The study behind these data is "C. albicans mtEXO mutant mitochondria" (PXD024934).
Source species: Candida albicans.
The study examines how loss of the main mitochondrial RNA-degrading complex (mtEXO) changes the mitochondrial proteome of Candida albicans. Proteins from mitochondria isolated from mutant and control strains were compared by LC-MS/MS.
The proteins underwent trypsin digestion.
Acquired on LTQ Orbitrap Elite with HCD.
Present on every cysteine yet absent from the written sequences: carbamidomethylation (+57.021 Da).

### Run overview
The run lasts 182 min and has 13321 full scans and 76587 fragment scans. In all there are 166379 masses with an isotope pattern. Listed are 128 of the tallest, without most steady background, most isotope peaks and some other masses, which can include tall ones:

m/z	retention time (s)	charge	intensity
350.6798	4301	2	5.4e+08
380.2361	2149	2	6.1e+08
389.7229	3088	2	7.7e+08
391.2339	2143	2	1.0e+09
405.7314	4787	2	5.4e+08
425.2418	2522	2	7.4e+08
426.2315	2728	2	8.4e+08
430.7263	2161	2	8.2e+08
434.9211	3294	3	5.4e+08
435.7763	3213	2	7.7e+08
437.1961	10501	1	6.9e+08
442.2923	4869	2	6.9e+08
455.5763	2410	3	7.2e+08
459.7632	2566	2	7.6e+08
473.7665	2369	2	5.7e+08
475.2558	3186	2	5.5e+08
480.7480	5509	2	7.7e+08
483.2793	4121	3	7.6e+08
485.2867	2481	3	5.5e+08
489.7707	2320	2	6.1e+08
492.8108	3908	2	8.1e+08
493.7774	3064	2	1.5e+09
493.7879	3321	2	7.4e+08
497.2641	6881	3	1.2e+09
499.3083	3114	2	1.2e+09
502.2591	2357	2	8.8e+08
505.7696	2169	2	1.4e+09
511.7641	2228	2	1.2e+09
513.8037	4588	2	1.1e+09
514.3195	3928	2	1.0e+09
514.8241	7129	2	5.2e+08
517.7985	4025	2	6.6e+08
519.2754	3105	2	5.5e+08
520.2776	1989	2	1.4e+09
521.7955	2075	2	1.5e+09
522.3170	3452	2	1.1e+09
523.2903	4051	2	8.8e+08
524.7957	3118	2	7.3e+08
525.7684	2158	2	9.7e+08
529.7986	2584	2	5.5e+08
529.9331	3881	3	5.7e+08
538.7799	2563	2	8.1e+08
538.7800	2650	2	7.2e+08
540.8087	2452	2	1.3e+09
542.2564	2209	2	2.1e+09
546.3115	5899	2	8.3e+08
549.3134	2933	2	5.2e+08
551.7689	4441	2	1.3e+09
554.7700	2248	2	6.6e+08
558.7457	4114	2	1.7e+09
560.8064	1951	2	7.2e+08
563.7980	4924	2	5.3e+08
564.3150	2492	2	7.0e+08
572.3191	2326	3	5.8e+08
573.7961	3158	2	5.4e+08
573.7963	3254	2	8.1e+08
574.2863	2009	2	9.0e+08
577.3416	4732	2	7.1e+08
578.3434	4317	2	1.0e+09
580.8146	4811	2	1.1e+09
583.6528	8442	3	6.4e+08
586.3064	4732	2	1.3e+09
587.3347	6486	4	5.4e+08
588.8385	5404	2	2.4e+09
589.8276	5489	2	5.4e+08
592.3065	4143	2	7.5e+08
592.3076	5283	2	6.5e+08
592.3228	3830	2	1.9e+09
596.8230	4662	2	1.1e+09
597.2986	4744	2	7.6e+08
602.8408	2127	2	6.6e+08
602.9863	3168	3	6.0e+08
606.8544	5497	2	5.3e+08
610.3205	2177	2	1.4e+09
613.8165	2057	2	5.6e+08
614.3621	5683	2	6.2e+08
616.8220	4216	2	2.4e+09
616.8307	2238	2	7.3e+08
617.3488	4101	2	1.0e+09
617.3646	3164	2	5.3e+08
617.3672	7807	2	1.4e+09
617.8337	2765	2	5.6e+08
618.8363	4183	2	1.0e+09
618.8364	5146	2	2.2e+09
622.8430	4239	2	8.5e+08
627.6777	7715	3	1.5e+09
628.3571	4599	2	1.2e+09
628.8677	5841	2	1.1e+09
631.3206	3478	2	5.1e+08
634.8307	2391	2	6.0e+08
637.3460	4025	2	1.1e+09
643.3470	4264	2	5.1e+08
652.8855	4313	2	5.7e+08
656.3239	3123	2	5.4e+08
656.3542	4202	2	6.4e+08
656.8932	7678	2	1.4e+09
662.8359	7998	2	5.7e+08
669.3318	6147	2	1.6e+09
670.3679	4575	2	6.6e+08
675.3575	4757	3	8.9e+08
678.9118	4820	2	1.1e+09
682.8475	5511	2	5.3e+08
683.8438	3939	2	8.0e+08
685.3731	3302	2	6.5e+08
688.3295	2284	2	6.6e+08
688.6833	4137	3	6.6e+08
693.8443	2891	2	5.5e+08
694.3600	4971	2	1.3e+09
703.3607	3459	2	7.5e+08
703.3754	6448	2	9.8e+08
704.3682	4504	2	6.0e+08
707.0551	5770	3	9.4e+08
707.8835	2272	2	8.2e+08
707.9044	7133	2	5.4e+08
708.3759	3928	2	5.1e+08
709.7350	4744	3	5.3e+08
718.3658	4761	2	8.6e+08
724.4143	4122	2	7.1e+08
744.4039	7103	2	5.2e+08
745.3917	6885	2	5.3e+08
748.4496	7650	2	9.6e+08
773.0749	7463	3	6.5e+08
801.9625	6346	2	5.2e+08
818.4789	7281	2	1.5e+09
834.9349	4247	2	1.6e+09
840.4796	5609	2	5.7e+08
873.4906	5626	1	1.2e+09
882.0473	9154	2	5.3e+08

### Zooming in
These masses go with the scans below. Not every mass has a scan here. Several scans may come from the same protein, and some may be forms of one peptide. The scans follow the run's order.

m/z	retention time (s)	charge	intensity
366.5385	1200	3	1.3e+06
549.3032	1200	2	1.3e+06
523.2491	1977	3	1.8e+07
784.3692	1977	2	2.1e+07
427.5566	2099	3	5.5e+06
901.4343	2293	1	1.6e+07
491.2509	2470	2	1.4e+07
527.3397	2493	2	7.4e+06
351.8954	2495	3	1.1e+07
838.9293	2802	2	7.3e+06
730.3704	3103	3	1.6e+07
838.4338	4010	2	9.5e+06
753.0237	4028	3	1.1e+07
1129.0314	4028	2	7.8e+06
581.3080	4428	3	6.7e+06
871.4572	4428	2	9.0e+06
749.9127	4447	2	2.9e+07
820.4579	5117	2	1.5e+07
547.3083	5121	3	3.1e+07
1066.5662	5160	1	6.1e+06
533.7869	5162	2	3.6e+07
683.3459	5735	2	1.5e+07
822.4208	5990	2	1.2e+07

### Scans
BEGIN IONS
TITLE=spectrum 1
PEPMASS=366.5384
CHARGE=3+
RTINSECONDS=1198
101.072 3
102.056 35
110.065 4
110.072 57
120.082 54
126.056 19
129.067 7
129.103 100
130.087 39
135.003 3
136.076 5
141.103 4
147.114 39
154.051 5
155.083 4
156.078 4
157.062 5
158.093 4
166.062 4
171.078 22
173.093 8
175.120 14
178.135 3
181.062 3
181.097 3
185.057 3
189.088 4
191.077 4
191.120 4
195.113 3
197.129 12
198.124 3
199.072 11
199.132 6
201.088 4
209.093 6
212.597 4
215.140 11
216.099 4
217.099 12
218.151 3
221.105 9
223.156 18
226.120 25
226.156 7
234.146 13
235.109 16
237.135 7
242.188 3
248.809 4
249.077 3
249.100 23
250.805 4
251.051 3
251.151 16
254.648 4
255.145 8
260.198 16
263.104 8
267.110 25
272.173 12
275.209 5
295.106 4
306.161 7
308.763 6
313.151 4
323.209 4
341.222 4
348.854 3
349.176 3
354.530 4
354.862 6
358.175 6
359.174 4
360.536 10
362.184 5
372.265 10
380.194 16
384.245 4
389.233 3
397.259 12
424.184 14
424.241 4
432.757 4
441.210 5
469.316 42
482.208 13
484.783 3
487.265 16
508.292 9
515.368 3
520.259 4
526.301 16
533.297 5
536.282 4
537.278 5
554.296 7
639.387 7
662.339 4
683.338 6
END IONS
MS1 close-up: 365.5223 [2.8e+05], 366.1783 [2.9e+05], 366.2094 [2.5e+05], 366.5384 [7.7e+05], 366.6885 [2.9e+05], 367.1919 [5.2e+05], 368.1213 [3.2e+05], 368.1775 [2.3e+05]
First choice: ESNKIEHIK - 99%
From: Slk19p (KER1, Q5ADT0)
Identified fragments: {"129.103": "y1-H2O", "110.072": "imm H", "147.114": "y1", "130.087": "y1-NH3", "102.056": "a1", "380.194": "internal IEH", "260.198": "y2", "526.301": "y4", "397.259": "y3", "199.072": "b2-H2O", "360.536": "precursor-H2O 3+", "508.292": "y4-H2O", "639.387": "y5", "554.296": "b5-H2O", "199.132": "y3 2+", "683.338": "b6-H2O", "362.184": "internal IEH-H2O", "441.210": "b4-H2O", "384.245": "y6 2+", "254.648": "y4-H2O 2+", "432.757": "y7-NH3 2+", "189.088": "a2", "484.783": "y8 2+", "242.188": "y2-H2O"}

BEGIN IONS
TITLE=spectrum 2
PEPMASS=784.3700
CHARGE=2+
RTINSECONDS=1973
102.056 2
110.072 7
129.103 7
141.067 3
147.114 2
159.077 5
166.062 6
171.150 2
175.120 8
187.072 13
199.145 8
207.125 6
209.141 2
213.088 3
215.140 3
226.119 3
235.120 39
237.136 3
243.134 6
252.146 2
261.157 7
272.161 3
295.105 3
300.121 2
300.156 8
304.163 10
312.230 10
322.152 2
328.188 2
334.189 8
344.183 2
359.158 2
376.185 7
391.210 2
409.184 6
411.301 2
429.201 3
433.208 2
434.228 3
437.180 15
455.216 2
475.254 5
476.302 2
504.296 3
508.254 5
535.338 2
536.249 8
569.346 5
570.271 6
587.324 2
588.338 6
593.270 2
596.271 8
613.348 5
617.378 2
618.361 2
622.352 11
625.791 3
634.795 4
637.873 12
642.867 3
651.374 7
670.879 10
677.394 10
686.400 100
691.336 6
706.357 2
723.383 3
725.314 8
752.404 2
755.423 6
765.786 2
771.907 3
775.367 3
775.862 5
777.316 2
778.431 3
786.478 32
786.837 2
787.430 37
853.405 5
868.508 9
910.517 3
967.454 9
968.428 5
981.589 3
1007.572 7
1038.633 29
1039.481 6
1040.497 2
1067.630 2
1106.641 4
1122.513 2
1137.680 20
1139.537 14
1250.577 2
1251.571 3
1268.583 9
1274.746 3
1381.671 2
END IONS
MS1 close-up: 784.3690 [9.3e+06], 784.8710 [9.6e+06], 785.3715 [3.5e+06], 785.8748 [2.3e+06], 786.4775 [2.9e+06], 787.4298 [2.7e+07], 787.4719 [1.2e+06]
First choice: GEIETANKEYEER - 99%
From: Slk19p (KER1, Q5ADT0)
Identified fragments: {"1139.537": "y9", "187.072": "b2", "304.163": "y2", "1268.583": "y10", "967.454": "y7", "300.156": "b3", "175.120": "y1", "596.271": "y4", "725.314": "y5", "691.336": "y11 2+", "570.271": "y9 2+", "159.077": "a2", "775.862": "precursor-NH3 2+", "853.405": "y6", "634.795": "y10 2+", "775.367": "precursor-H2O 2+", "625.791": "y10-H2O 2+", "429.201": "b4", "272.161": "a3", "1251.571": "y10-H2O 13C", "433.208": "y3", "102.056": "imm E", "1381.671": "y11", "1250.577": "y10-H2O", "1122.513": "y9-NH3"}

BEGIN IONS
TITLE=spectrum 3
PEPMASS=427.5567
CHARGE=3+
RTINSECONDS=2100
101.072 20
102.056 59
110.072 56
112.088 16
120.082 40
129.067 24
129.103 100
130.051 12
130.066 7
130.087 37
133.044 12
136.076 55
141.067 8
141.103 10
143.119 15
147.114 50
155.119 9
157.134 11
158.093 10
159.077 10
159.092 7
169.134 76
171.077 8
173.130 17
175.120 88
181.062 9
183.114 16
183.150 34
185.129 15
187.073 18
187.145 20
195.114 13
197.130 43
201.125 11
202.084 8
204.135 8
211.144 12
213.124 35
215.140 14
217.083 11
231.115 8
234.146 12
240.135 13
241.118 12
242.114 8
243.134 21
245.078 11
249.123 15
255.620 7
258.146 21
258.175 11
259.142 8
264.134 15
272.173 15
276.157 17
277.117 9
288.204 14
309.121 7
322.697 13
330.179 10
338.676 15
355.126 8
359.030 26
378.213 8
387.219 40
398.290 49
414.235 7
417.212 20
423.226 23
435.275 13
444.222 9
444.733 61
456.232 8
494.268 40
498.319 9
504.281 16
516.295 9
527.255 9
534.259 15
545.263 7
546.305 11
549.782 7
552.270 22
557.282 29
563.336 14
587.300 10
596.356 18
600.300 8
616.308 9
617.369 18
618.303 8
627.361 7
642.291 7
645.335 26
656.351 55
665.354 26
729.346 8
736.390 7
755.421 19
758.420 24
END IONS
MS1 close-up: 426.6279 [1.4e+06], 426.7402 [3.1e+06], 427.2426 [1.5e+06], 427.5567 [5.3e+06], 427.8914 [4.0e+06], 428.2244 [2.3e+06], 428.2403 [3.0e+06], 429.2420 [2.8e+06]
First choice: KSNNTAIEFEK - 99%
From: Slk19p (KER1, Q5ADT0)
Identified fragments: {"129.103": "y1-H2O", "102.056": "imm E", "147.114": "y1", "120.082": "imm F", "130.087": "y1-NH3", "665.354": "y5", "423.226": "y3", "552.270": "y4", "258.146": "y2-H2O", "276.157": "y2", "534.259": "y4-H2O", "264.134": "b5-H2O 2+", "330.179": "b3", "444.222": "b4", "616.308": "b6", "527.255": "b5-H2O", "736.390": "y6"}

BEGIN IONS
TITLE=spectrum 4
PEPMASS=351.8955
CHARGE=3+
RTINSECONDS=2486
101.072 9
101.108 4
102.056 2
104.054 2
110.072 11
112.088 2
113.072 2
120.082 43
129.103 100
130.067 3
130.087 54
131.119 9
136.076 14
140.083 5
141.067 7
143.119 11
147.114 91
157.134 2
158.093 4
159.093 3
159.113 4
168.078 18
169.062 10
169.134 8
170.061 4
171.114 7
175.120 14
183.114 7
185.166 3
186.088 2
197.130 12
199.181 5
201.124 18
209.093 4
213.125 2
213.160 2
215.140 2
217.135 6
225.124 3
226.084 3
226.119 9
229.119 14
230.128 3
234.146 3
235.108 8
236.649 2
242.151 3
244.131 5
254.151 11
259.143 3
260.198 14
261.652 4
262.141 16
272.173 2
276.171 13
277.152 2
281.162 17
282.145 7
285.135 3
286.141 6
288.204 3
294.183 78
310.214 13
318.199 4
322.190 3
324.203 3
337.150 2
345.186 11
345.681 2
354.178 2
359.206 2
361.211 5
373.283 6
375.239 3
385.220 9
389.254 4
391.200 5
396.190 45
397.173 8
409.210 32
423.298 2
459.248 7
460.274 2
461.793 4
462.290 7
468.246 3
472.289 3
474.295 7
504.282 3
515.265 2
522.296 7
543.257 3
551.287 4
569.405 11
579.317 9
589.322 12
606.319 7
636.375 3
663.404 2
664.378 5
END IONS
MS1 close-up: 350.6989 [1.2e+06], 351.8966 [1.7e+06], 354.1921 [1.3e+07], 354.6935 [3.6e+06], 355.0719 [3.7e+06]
First choice: LQDKPVLLK - 95%
From: Slk19p (KER1, Q5ADT0)
Identified fragments: {"129.103": "y1-H2O", "147.114": "y1", "130.087": "y1-NH3", "260.198": "y2", "569.405": "y5", "101.072": "imm Q", "373.283": "y3", "101.108": "imm K", "461.793": "y8-H2O 2+", "468.246": "b4-NH3", "242.151": "b2", "225.124": "b2-NH3"}

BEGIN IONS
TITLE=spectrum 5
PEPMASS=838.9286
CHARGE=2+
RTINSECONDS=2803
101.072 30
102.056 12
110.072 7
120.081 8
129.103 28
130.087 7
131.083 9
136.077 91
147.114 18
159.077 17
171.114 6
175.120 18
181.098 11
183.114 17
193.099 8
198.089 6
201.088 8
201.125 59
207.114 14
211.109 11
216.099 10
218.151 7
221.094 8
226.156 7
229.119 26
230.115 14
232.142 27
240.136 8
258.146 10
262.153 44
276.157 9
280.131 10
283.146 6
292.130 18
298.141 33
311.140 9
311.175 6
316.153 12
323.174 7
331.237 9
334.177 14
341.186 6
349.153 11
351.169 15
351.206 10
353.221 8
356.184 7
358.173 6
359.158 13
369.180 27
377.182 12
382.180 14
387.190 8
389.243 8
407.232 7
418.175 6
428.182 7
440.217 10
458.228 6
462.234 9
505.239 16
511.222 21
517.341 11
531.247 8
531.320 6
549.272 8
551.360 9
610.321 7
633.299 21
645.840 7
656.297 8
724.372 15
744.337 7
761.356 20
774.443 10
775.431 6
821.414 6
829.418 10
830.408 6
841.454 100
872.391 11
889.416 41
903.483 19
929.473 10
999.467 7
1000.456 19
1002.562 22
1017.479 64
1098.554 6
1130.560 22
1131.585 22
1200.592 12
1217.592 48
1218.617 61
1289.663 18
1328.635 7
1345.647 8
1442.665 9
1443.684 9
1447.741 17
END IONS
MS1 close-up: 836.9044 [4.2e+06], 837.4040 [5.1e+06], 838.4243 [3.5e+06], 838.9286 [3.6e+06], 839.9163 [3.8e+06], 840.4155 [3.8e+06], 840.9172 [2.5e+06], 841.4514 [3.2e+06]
First choice: EVSAASEVEEQKLEK selected as M+1 - 99%
From: Slk19p (KER1, Q5ADT0)
Identified fragments: {"1218.617": "y10", "201.125": "a2", "298.141": "b3-H2O", "101.072": "imm Q", "129.103": "y1-H2O", "369.180": "b4-H2O", "229.119": "b2", "1131.585": "y9", "1002.562": "y8", "903.483": "y7", "1289.663": "y11", "147.114": "y1", "1447.741": "y13", "724.372": "y13 2+", "230.115": "internal SAA", "359.158": "internal AASE", "316.153": "b3", "102.056": "a1", "211.109": "b2-H2O", "517.341": "y4", "440.217": "b5-H2O", "258.146": "y2-H2O", "829.418": "precursor-H2O 2+", "774.443": "y6", "276.157": "y2", "389.243": "y3", "387.190": "b4", "656.297": "b7-H2O", "130.087": "y1-NH3", "458.228": "b5"}

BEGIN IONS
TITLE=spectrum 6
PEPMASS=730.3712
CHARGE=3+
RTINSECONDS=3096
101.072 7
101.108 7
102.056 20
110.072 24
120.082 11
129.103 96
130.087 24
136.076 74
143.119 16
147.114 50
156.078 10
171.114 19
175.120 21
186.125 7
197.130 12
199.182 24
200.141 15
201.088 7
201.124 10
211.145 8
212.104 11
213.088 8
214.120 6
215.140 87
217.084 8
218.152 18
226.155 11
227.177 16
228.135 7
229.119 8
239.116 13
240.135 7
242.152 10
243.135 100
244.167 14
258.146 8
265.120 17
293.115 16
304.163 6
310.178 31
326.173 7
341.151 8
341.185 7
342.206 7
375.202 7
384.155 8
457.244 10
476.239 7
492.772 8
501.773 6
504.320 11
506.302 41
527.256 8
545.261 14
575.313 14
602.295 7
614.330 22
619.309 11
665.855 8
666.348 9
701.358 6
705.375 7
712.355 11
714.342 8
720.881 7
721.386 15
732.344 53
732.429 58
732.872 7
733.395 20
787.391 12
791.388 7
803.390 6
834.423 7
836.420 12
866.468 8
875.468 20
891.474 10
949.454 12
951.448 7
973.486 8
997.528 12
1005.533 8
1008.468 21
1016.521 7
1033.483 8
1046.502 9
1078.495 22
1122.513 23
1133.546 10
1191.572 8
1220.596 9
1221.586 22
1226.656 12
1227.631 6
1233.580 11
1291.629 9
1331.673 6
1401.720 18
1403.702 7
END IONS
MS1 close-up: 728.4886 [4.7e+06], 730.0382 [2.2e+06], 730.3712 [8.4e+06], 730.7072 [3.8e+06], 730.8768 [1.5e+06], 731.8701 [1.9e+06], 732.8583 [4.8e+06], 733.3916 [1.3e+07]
First choice: LETDAKEPLIEDETKEEAK selected as M+1 - 99%
From: Slk19p (KER1, Q5ADT0)
Identified fragments: {"243.135": "b2", "129.103": "y1-H2O", "215.140": "a2", "147.114": "y1", "130.087": "y1-NH3", "1078.495": "y9", "102.056": "imm E", "218.152": "y2", "1401.720": "y12", "200.141": "y2-H2O", "949.454": "y8", "997.528": "b9", "787.391": "b7", "201.124": "y2-NH3", "973.486": "y17 2+", "1191.572": "y10", "101.108": "imm K", "476.239": "y4", "705.375": "y6", "326.173": "b3-H2O", "834.423": "y7", "701.358": "y12 2+"}

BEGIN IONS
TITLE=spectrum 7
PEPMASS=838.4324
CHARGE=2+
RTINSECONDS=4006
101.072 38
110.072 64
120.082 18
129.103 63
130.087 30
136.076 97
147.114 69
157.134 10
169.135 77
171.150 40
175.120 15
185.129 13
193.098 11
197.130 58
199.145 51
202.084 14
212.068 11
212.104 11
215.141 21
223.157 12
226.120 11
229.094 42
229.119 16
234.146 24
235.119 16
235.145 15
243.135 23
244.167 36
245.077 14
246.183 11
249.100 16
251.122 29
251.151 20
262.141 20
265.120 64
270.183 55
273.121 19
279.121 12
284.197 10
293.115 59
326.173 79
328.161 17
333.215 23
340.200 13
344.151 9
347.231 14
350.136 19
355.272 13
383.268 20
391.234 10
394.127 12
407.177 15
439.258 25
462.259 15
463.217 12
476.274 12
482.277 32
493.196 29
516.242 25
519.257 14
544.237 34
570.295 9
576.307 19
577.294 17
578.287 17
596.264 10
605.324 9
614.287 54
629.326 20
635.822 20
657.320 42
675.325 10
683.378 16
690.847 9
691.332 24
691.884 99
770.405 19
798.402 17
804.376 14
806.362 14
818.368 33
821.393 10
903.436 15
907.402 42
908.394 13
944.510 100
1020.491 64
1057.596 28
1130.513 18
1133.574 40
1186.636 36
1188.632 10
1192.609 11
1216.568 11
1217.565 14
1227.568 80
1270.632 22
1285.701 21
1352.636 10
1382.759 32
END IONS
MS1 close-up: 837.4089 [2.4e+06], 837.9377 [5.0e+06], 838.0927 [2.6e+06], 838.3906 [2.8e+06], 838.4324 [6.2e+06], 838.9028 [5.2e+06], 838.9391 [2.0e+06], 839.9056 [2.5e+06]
First choice: YEPVELPNKETLDK selected as M+1 - 90%
From: Slk19p (KER1, Q5ADT0)
Identified fragments: {"944.510": "y8", "691.884": "y12 2+", "136.076": "imm Y", "326.173": "internal EPV", "147.114": "y1", "265.120": "a2", "129.103": "y1-H2O", "293.115": "b2", "1186.636": "y10", "1382.759": "y12", "130.087": "y1-NH3", "1057.596": "y9", "439.258": "internal PVEL", "1285.701": "y11", "262.141": "y2", "683.378": "internal PNKETL", "340.200": "internal PNK", "476.274": "y4", "570.295": "internal PNKET", "605.324": "y5"}

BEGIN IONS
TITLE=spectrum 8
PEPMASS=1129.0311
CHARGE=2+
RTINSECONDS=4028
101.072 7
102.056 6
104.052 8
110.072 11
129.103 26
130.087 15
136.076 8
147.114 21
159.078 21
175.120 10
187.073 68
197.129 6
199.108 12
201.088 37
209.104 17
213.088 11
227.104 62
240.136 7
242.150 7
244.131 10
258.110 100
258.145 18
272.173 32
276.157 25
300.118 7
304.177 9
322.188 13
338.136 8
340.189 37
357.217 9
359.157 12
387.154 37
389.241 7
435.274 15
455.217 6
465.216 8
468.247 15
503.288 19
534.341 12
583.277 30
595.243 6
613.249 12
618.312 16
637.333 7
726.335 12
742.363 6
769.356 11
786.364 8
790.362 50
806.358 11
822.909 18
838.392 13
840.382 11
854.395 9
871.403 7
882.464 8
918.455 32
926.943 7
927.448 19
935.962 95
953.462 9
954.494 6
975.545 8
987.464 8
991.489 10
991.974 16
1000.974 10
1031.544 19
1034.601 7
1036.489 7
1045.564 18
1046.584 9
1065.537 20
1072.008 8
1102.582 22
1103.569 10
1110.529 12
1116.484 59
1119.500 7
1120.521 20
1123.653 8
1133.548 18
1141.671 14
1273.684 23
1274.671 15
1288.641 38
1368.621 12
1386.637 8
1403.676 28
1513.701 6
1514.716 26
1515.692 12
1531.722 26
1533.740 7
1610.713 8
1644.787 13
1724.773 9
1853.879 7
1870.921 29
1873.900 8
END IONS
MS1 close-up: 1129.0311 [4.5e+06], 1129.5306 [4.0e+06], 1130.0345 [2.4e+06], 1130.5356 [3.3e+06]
First choice: DAAEPEIQDGEALKGDDNIEK - 99%
From: Slk19p (KER1, Q5ADT0)
Identified fragments: {"258.110": "b3", "935.962": "y17 2+", "187.073": "b2", "227.104": "internal EP", "790.362": "y7", "1288.641": "y12", "387.154": "b4", "340.189": "internal PEI", "201.088": "internal AE", "918.455": "y8", "583.277": "internal PEIQD", "1870.921": "y17", "1403.676": "y13", "1531.722": "y14", "129.103": "y1-H2O", "1514.716": "y14-NH3", "276.157": "y2", "1102.582": "y10", "159.078": "a2", "147.114": "y1", "1120.521": "precursor-NH3 2+", "1031.544": "y9", "927.448": "y17-NH3 2+", "503.288": "y4", "258.145": "y2-H2O", "822.909": "y15 2+", "618.312": "y5", "991.974": "y18-NH3 2+", "468.247": "internal PEIQ", "130.087": "y1-NH3", "613.249": "b6", "359.157": "a4", "199.108": "internal EP-CO", "726.335": "b7", "854.395": "b8", "1386.637": "y13-NH3", "242.150": "internal IQ", "1853.879": "y17-NH3", "389.241": "y3", "101.072": "imm Q", "102.056": "imm E", "595.243": "b6-H2O"}

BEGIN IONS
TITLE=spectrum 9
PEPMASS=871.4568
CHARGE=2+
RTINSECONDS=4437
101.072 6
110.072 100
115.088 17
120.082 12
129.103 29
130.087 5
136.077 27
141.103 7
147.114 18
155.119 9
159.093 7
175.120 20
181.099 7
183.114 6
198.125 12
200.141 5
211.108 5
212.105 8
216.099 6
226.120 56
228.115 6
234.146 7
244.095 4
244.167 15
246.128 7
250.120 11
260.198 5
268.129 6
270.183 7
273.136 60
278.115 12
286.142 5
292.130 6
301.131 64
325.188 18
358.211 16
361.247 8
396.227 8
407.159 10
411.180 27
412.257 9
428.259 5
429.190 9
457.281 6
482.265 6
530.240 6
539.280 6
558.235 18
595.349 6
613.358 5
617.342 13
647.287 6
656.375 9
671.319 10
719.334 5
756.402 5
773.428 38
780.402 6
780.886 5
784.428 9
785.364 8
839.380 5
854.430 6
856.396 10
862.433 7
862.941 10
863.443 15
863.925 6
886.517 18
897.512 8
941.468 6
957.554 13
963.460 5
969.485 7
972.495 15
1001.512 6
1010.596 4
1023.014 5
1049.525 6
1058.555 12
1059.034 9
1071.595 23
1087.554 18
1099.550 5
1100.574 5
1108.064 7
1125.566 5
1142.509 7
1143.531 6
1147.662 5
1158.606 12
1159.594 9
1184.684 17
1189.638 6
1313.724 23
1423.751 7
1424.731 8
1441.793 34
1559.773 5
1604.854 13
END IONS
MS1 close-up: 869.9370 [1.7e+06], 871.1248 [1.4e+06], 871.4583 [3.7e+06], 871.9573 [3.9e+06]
First choice: HYQELNAIGVGSIANR - 99%
From: Slk19p (KER1, Q5ADT0)
Identified fragments: {"110.072": "imm H", "301.131": "b2", "273.136": "a2", "773.428": "y8", "1441.793": "y14", "136.077": "imm Y", "411.180": "b3-H2O", "1071.595": "y11", "1313.724": "y13", "175.120": "y1", "886.517": "y9", "558.235": "b4", "1184.684": "y12", "863.443": "precursor-NH3 2+ 13C", "957.554": "y10", "1604.854": "y15", "617.342": "y6", "671.319": "b5", "862.941": "precursor-NH3 2+", "856.396": "b7", "429.190": "b3", "412.257": "internal LNAI", "785.364": "b6", "270.183": "internal IGV", "969.485": "b8", "101.072": "imm Q", "530.240": "a4", "292.130": "internal YQ", "839.380": "b7-NH3", "756.402": "y8-NH3", "1125.566": "b10"}

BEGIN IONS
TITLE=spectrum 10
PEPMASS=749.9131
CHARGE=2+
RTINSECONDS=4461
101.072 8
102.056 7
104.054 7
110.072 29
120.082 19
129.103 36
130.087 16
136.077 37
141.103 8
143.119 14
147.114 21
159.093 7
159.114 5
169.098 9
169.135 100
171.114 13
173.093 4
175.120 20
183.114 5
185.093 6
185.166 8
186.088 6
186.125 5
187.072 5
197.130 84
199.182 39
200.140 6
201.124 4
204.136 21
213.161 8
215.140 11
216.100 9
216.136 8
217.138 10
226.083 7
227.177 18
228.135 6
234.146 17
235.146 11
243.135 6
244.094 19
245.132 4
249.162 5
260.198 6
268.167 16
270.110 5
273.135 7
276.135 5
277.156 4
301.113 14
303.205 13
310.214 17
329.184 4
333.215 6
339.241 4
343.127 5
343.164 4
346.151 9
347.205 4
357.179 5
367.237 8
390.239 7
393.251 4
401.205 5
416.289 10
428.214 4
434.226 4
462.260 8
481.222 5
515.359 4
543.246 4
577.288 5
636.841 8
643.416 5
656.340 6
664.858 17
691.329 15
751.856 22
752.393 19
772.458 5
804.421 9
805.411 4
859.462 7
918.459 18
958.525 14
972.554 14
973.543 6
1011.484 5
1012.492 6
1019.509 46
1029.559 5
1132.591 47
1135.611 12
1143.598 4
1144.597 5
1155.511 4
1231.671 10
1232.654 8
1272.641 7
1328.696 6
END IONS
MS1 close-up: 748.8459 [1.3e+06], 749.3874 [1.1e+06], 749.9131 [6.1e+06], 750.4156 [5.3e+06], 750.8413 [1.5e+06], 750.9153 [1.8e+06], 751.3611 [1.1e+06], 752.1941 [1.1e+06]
First choice: VAPVITNINDEVSK - 99%
From: Slk19p (KER1, Q5ADT0)
Identified fragments: {"1132.591": "y10", "1019.509": "y9", "129.103": "y1-H2O", "147.114": "y1", "918.459": "y8", "664.858": "y12 2+", "310.214": "internal PVI", "234.146": "y2", "268.167": "b3", "130.087": "y1-NH3", "691.329": "y6", "143.119": "a2", "171.114": "b2", "1231.671": "y11", "804.421": "y7", "367.237": "b4", "462.260": "y4", "216.136": "y2-H2O", "102.056": "imm E", "1328.696": "y12", "333.215": "y3", "656.340": "y12-NH3 2+", "577.288": "y5", "343.164": "internal IND", "339.241": "a4", "329.184": "internal ITN"}

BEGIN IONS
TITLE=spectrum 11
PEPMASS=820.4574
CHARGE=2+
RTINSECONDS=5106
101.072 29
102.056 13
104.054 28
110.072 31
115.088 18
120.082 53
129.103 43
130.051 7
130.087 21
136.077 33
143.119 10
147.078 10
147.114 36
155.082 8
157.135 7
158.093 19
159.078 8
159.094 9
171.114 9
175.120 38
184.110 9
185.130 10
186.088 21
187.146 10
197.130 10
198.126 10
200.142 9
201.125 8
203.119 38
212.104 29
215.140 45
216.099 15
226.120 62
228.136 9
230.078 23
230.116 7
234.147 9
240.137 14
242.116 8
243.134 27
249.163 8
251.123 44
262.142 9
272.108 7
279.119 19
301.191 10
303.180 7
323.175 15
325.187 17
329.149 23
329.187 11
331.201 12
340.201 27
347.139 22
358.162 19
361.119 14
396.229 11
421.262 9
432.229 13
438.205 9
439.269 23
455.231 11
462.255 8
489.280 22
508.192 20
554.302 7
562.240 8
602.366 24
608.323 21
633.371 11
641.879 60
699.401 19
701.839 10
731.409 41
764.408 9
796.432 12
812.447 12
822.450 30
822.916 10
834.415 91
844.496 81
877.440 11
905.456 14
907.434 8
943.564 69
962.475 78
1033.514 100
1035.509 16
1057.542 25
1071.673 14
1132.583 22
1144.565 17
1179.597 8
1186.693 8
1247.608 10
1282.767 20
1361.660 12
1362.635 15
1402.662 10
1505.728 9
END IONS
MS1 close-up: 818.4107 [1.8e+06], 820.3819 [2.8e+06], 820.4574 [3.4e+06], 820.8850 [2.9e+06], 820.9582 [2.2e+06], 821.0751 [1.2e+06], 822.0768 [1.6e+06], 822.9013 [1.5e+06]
First choice: IEDPNKVIELGSGLR - 99%
From: Slk19p (KER1, Q5ADT0)
Identified fragments: {"844.496": "y8", "943.564": "y9", "641.879": "y12 2+", "215.140": "a2", "731.409": "y7", "175.120": "y1", "243.134": "b2", "340.201": "internal PNK", "602.366": "y6", "439.269": "internal PNKV", "489.280": "y5", "1282.767": "y12", "358.162": "b3", "158.093": "y1-NH3", "699.401": "y13 2+", "1071.673": "y10", "102.056": "imm E", "796.432": "b7", "633.371": "y12-NH3 2+", "455.231": "internal DPNK"}
Further peaks fit a co-eluting peptide: FMNDVAGAPEFGTAGR/2 at m/z 820.38, with b2 279.119, y3 303.180, b4 508.192, y6 608.323, y8 834.415, y9 905.456, y10 962.475, y11 1033.514, y12 1132.583, y13 1247.608, y14 1361.660

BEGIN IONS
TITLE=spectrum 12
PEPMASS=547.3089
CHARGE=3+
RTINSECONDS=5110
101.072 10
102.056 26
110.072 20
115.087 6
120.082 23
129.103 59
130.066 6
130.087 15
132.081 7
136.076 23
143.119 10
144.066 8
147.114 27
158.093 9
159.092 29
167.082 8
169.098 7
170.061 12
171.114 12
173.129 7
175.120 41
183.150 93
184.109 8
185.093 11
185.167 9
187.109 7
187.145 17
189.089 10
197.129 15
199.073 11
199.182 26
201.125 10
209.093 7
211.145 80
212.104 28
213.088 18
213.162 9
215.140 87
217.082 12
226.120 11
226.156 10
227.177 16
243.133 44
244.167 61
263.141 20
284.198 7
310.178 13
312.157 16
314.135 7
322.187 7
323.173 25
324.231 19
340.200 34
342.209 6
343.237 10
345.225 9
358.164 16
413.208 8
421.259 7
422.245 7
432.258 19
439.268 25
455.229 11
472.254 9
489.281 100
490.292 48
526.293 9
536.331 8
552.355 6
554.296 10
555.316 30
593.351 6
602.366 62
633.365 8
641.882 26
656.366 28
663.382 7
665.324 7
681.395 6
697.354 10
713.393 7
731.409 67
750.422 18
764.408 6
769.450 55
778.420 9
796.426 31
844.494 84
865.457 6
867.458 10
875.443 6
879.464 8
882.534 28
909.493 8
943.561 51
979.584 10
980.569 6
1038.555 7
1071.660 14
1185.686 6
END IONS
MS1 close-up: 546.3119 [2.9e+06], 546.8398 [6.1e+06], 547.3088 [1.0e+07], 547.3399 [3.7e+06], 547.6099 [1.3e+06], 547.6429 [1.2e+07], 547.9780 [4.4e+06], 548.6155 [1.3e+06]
Same neutral mass as scan 11, in a different charge state and at about the same time. The peaks in common include that scan's y1, y5, y6, y7, y8, y9, y10 and y12 2+.
First choice: IEDPNKVIELGSGLR - 99%
From: Slk19p (KER1, Q5ADT0)
Identified fragments: {"489.281": "y5", "215.140": "a2", "844.494": "y8", "731.409": "y7", "602.366": "y6", "943.561": "y9", "243.133": "b2", "175.120": "y1", "340.200": "internal PNK", "796.426": "b7", "641.882": "y12 2+", "102.056": "imm E", "439.268": "internal PNKV", "432.258": "y4", "358.164": "b3", "1071.660": "y10", "455.229": "internal DPNK", "697.354": "b6", "778.420": "b7-H2O", "345.225": "y3", "472.254": "y5-NH3", "158.093": "y1-NH3", "536.331": "y10 2+", "633.365": "y12-NH3 2+", "1038.555": "b9", "713.393": "y7-H2O", "681.395": "internal PNKVIE", "552.355": "internal PNKVI", "593.351": "y11 2+"}
Further peaks fit a co-eluting peptide: LPIITPDVPK/2 at m/z 546.84, with y1 147.114, b2 211.145, y2 244.167, b3 324.231, y3 343.237, y5 555.316, y6 656.366, y7 769.450, y8 882.534, y9 979.584

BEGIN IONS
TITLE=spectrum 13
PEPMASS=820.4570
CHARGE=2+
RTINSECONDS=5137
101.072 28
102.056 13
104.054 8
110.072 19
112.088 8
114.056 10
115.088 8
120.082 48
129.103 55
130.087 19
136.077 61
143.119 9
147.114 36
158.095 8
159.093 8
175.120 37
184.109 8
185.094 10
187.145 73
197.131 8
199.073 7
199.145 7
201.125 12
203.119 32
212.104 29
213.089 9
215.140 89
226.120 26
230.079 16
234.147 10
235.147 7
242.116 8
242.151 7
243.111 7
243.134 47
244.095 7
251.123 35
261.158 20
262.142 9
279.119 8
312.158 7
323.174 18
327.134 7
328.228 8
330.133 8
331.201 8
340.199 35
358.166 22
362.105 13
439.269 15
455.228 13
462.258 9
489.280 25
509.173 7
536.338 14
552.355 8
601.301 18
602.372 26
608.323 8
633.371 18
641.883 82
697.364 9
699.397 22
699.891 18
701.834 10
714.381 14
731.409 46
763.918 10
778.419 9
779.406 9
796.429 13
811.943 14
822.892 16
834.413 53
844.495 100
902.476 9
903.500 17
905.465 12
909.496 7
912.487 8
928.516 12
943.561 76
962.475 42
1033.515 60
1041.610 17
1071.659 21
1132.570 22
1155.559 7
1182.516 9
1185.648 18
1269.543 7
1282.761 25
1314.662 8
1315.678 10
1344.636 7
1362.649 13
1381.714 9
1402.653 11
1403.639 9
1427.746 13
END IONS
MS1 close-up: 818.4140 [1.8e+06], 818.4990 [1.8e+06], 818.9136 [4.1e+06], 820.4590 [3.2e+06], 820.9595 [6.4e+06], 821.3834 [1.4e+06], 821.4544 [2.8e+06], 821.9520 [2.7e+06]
Same precursor as scan 11. The peaks in common include scan 11's y6, y7, y8, y9, y10, y12, y12 2+ and y13 2+.
First choice: IEDPNKVIELGSGLR - 99%
From: Slk19p (KER1, Q5ADT0)
Identified fragments: {"844.495": "y8", "215.140": "a2", "641.883": "y12 2+", "943.561": "y9", "243.134": "b2", "731.409": "y7", "175.120": "y1", "340.199": "internal PNK", "602.372": "y6", "489.280": "y5", "1282.761": "y12", "699.397": "y13 2+", "358.166": "b3", "1071.659": "y10", "633.371": "y12-NH3 2+", "439.269": "internal PNKV", "714.381": "y7-NH3", "536.338": "y10 2+", "811.943": "precursor-NH3 2+", "455.228": "internal DPNK", "102.056": "imm E", "796.429": "b7", "763.918": "y14 2+", "779.406": "b7-NH3", "778.419": "b7-H2O", "697.364": "b6", "552.355": "internal PNKVI", "158.095": "y1-NH3", "112.088": "imm R-NH3", "909.496": "b8", "327.134": "internal DPN"}

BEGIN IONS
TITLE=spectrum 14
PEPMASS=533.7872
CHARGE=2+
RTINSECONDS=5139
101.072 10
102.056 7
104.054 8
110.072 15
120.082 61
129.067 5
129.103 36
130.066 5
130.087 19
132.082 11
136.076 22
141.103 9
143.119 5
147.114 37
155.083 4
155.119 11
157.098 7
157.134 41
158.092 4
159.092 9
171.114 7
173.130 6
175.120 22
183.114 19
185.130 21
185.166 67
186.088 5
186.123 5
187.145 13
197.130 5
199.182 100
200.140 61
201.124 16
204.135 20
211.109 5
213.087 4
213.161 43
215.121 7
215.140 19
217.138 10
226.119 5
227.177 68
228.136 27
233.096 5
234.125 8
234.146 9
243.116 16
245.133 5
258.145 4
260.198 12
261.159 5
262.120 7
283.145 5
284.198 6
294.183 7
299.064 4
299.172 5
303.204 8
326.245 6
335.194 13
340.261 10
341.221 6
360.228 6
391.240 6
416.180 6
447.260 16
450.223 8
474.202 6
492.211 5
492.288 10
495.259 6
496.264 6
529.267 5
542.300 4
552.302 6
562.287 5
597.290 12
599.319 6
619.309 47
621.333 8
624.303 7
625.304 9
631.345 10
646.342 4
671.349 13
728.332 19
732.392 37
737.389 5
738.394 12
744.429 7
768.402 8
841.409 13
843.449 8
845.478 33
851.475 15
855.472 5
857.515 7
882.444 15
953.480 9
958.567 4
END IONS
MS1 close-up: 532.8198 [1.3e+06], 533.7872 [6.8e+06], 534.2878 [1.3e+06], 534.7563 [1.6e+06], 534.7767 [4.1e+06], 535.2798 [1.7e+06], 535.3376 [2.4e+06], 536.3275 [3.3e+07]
First choice: LANFETMIK - 99%
From: Slk19p (KER1, Q5ADT0)
Identified fragments: {"120.082": "imm F", "157.134": "a2", "147.114": "y1", "129.103": "y1-H2O", "185.130": "b2", "130.087": "y1-NH3", "882.444": "y7", "260.198": "y2", "492.288": "y4", "953.480": "y8", "621.333": "y5", "768.402": "y6", "104.054": "imm M", "102.056": "imm E", "391.240": "y3", "299.172": "b3"}

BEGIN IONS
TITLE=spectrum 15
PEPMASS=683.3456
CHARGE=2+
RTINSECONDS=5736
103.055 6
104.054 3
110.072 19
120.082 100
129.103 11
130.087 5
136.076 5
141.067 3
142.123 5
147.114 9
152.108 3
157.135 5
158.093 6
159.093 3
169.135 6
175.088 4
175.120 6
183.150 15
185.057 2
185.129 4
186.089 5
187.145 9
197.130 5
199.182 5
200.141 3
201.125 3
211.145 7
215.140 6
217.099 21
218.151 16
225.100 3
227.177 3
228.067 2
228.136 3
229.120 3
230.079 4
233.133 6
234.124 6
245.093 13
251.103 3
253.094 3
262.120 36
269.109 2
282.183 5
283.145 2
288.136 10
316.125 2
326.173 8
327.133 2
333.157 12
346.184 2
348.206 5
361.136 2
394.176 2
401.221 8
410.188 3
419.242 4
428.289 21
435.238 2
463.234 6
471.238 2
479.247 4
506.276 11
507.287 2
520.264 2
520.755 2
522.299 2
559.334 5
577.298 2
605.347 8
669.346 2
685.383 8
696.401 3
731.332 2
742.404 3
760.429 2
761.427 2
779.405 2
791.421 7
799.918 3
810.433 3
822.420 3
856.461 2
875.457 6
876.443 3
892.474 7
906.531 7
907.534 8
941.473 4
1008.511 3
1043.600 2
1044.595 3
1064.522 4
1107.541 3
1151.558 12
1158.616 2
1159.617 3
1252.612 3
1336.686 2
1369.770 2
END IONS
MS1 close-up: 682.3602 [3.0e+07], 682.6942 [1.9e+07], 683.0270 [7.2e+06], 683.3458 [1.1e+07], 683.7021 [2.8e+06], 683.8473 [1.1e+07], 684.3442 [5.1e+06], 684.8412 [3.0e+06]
First choice: LTSGDTWVSPFR - 99%
From: Slk19p (KER1, Q5ADT0)
Identified fragments: {"120.082": "imm F", "1151.558": "y10", "506.276": "y4", "187.145": "a2", "605.347": "y5", "892.474": "y7", "791.421": "y6", "158.093": "y1-NH3", "215.140": "b2", "175.120": "y1", "197.130": "b2-H2O", "419.242": "y3", "1064.522": "y9", "159.093": "imm W", "1252.612": "y11", "361.136": "internal TSGD"}

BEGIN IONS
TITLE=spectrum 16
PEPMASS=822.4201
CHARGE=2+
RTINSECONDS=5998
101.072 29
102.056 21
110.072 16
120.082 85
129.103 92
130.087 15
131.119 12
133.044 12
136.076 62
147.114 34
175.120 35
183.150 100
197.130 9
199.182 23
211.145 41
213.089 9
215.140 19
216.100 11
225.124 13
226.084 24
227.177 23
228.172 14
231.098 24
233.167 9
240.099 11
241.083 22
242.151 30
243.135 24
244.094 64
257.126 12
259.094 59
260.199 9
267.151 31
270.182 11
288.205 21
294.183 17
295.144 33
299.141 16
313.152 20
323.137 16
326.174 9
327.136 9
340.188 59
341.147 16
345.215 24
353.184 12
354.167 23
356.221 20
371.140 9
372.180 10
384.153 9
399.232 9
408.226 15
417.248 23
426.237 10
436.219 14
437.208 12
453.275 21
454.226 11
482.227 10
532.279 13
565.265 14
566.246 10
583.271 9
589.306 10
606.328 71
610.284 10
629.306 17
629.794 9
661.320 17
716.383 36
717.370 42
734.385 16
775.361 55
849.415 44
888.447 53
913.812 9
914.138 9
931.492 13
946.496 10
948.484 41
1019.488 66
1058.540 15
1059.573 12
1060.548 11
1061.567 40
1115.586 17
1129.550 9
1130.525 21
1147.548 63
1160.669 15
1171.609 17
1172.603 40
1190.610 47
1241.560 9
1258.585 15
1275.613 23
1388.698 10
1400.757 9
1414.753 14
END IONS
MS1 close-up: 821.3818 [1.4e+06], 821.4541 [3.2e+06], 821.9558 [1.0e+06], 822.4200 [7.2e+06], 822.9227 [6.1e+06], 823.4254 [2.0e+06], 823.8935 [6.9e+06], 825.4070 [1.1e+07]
First choice: ENPIELVDQPSQFK - 99%
From: Slk19p (KER1, Q5ADT0)
Identified fragments: {"129.103": "y1-H2O", "120.082": "imm F", "606.328": "y5", "244.094": "b2", "340.188": "internal PIE", "1190.610": "y10", "849.415": "y7", "948.484": "y8", "1172.603": "y10-H2O", "1061.567": "y9", "147.114": "y1", "101.072": "imm Q", "226.084": "b2-H2O", "453.275": "internal PIEL", "102.056": "a1", "356.221": "internal IEL", "313.152": "a3", "294.183": "y2", "323.137": "b3-H2O", "341.147": "b3", "734.385": "y6", "130.087": "y1-NH3", "436.219": "b4-H2O", "565.265": "b5-H2O", "437.208": "b4-NH3", "216.100": "a2", "589.306": "y5-NH3", "566.246": "b5-NH3", "583.271": "b5", "1400.757": "y12"}

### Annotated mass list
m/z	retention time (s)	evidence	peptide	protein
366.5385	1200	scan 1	ESNKIEHIK	KER1
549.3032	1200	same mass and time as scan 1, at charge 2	ESNKIEHIK	KER1
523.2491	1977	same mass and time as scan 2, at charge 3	GEIETANKEYEER	KER1
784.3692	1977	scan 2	GEIETANKEYEER	KER1
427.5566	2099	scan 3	KSNNTAIEFEK	KER1
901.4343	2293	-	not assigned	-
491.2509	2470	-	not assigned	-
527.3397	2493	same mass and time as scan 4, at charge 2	LQDKPVLLK	KER1
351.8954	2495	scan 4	LQDKPVLLK	KER1
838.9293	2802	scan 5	EVSAASEVEEQKLEK selected as M+1	KER1
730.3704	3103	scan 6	LETDAKEPLIEDETKEEAK selected as M+1	KER1
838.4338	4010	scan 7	YEPVELPNKETLDK selected as M+1	KER1
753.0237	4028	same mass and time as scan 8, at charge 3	DAAEPEIQDGEALKGDDNIEK	KER1
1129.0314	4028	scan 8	DAAEPEIQDGEALKGDDNIEK	KER1
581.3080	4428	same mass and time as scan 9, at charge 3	HYQELNAIGVGSIANR	KER1
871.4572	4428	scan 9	HYQELNAIGVGSIANR	KER1
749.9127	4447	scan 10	VAPVITNINDEVSK	KER1
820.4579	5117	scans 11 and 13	IEDPNKVIELGSGLR	KER1
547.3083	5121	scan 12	IEDPNKVIELGSGLR	KER1
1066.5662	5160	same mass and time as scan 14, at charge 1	LANFETMIK	KER1
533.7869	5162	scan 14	LANFETMIK	KER1
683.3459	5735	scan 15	LTSGDTWVSPFR	KER1
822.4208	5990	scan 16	ENPIELVDQPSQFK	KER1

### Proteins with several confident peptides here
- Scans 1, 2, 3, 4, 5, 6, 7, 8, 9, 10, 11, 12, 13, 14, 15 and 16: 14 peptides of Slk19p (KER1, Q5ADT0). These scans cover residues 22-33, 53-61, 119-137, 191-226, 230-297, 311-324, 374-393 and 397-409 of its 1197 residues.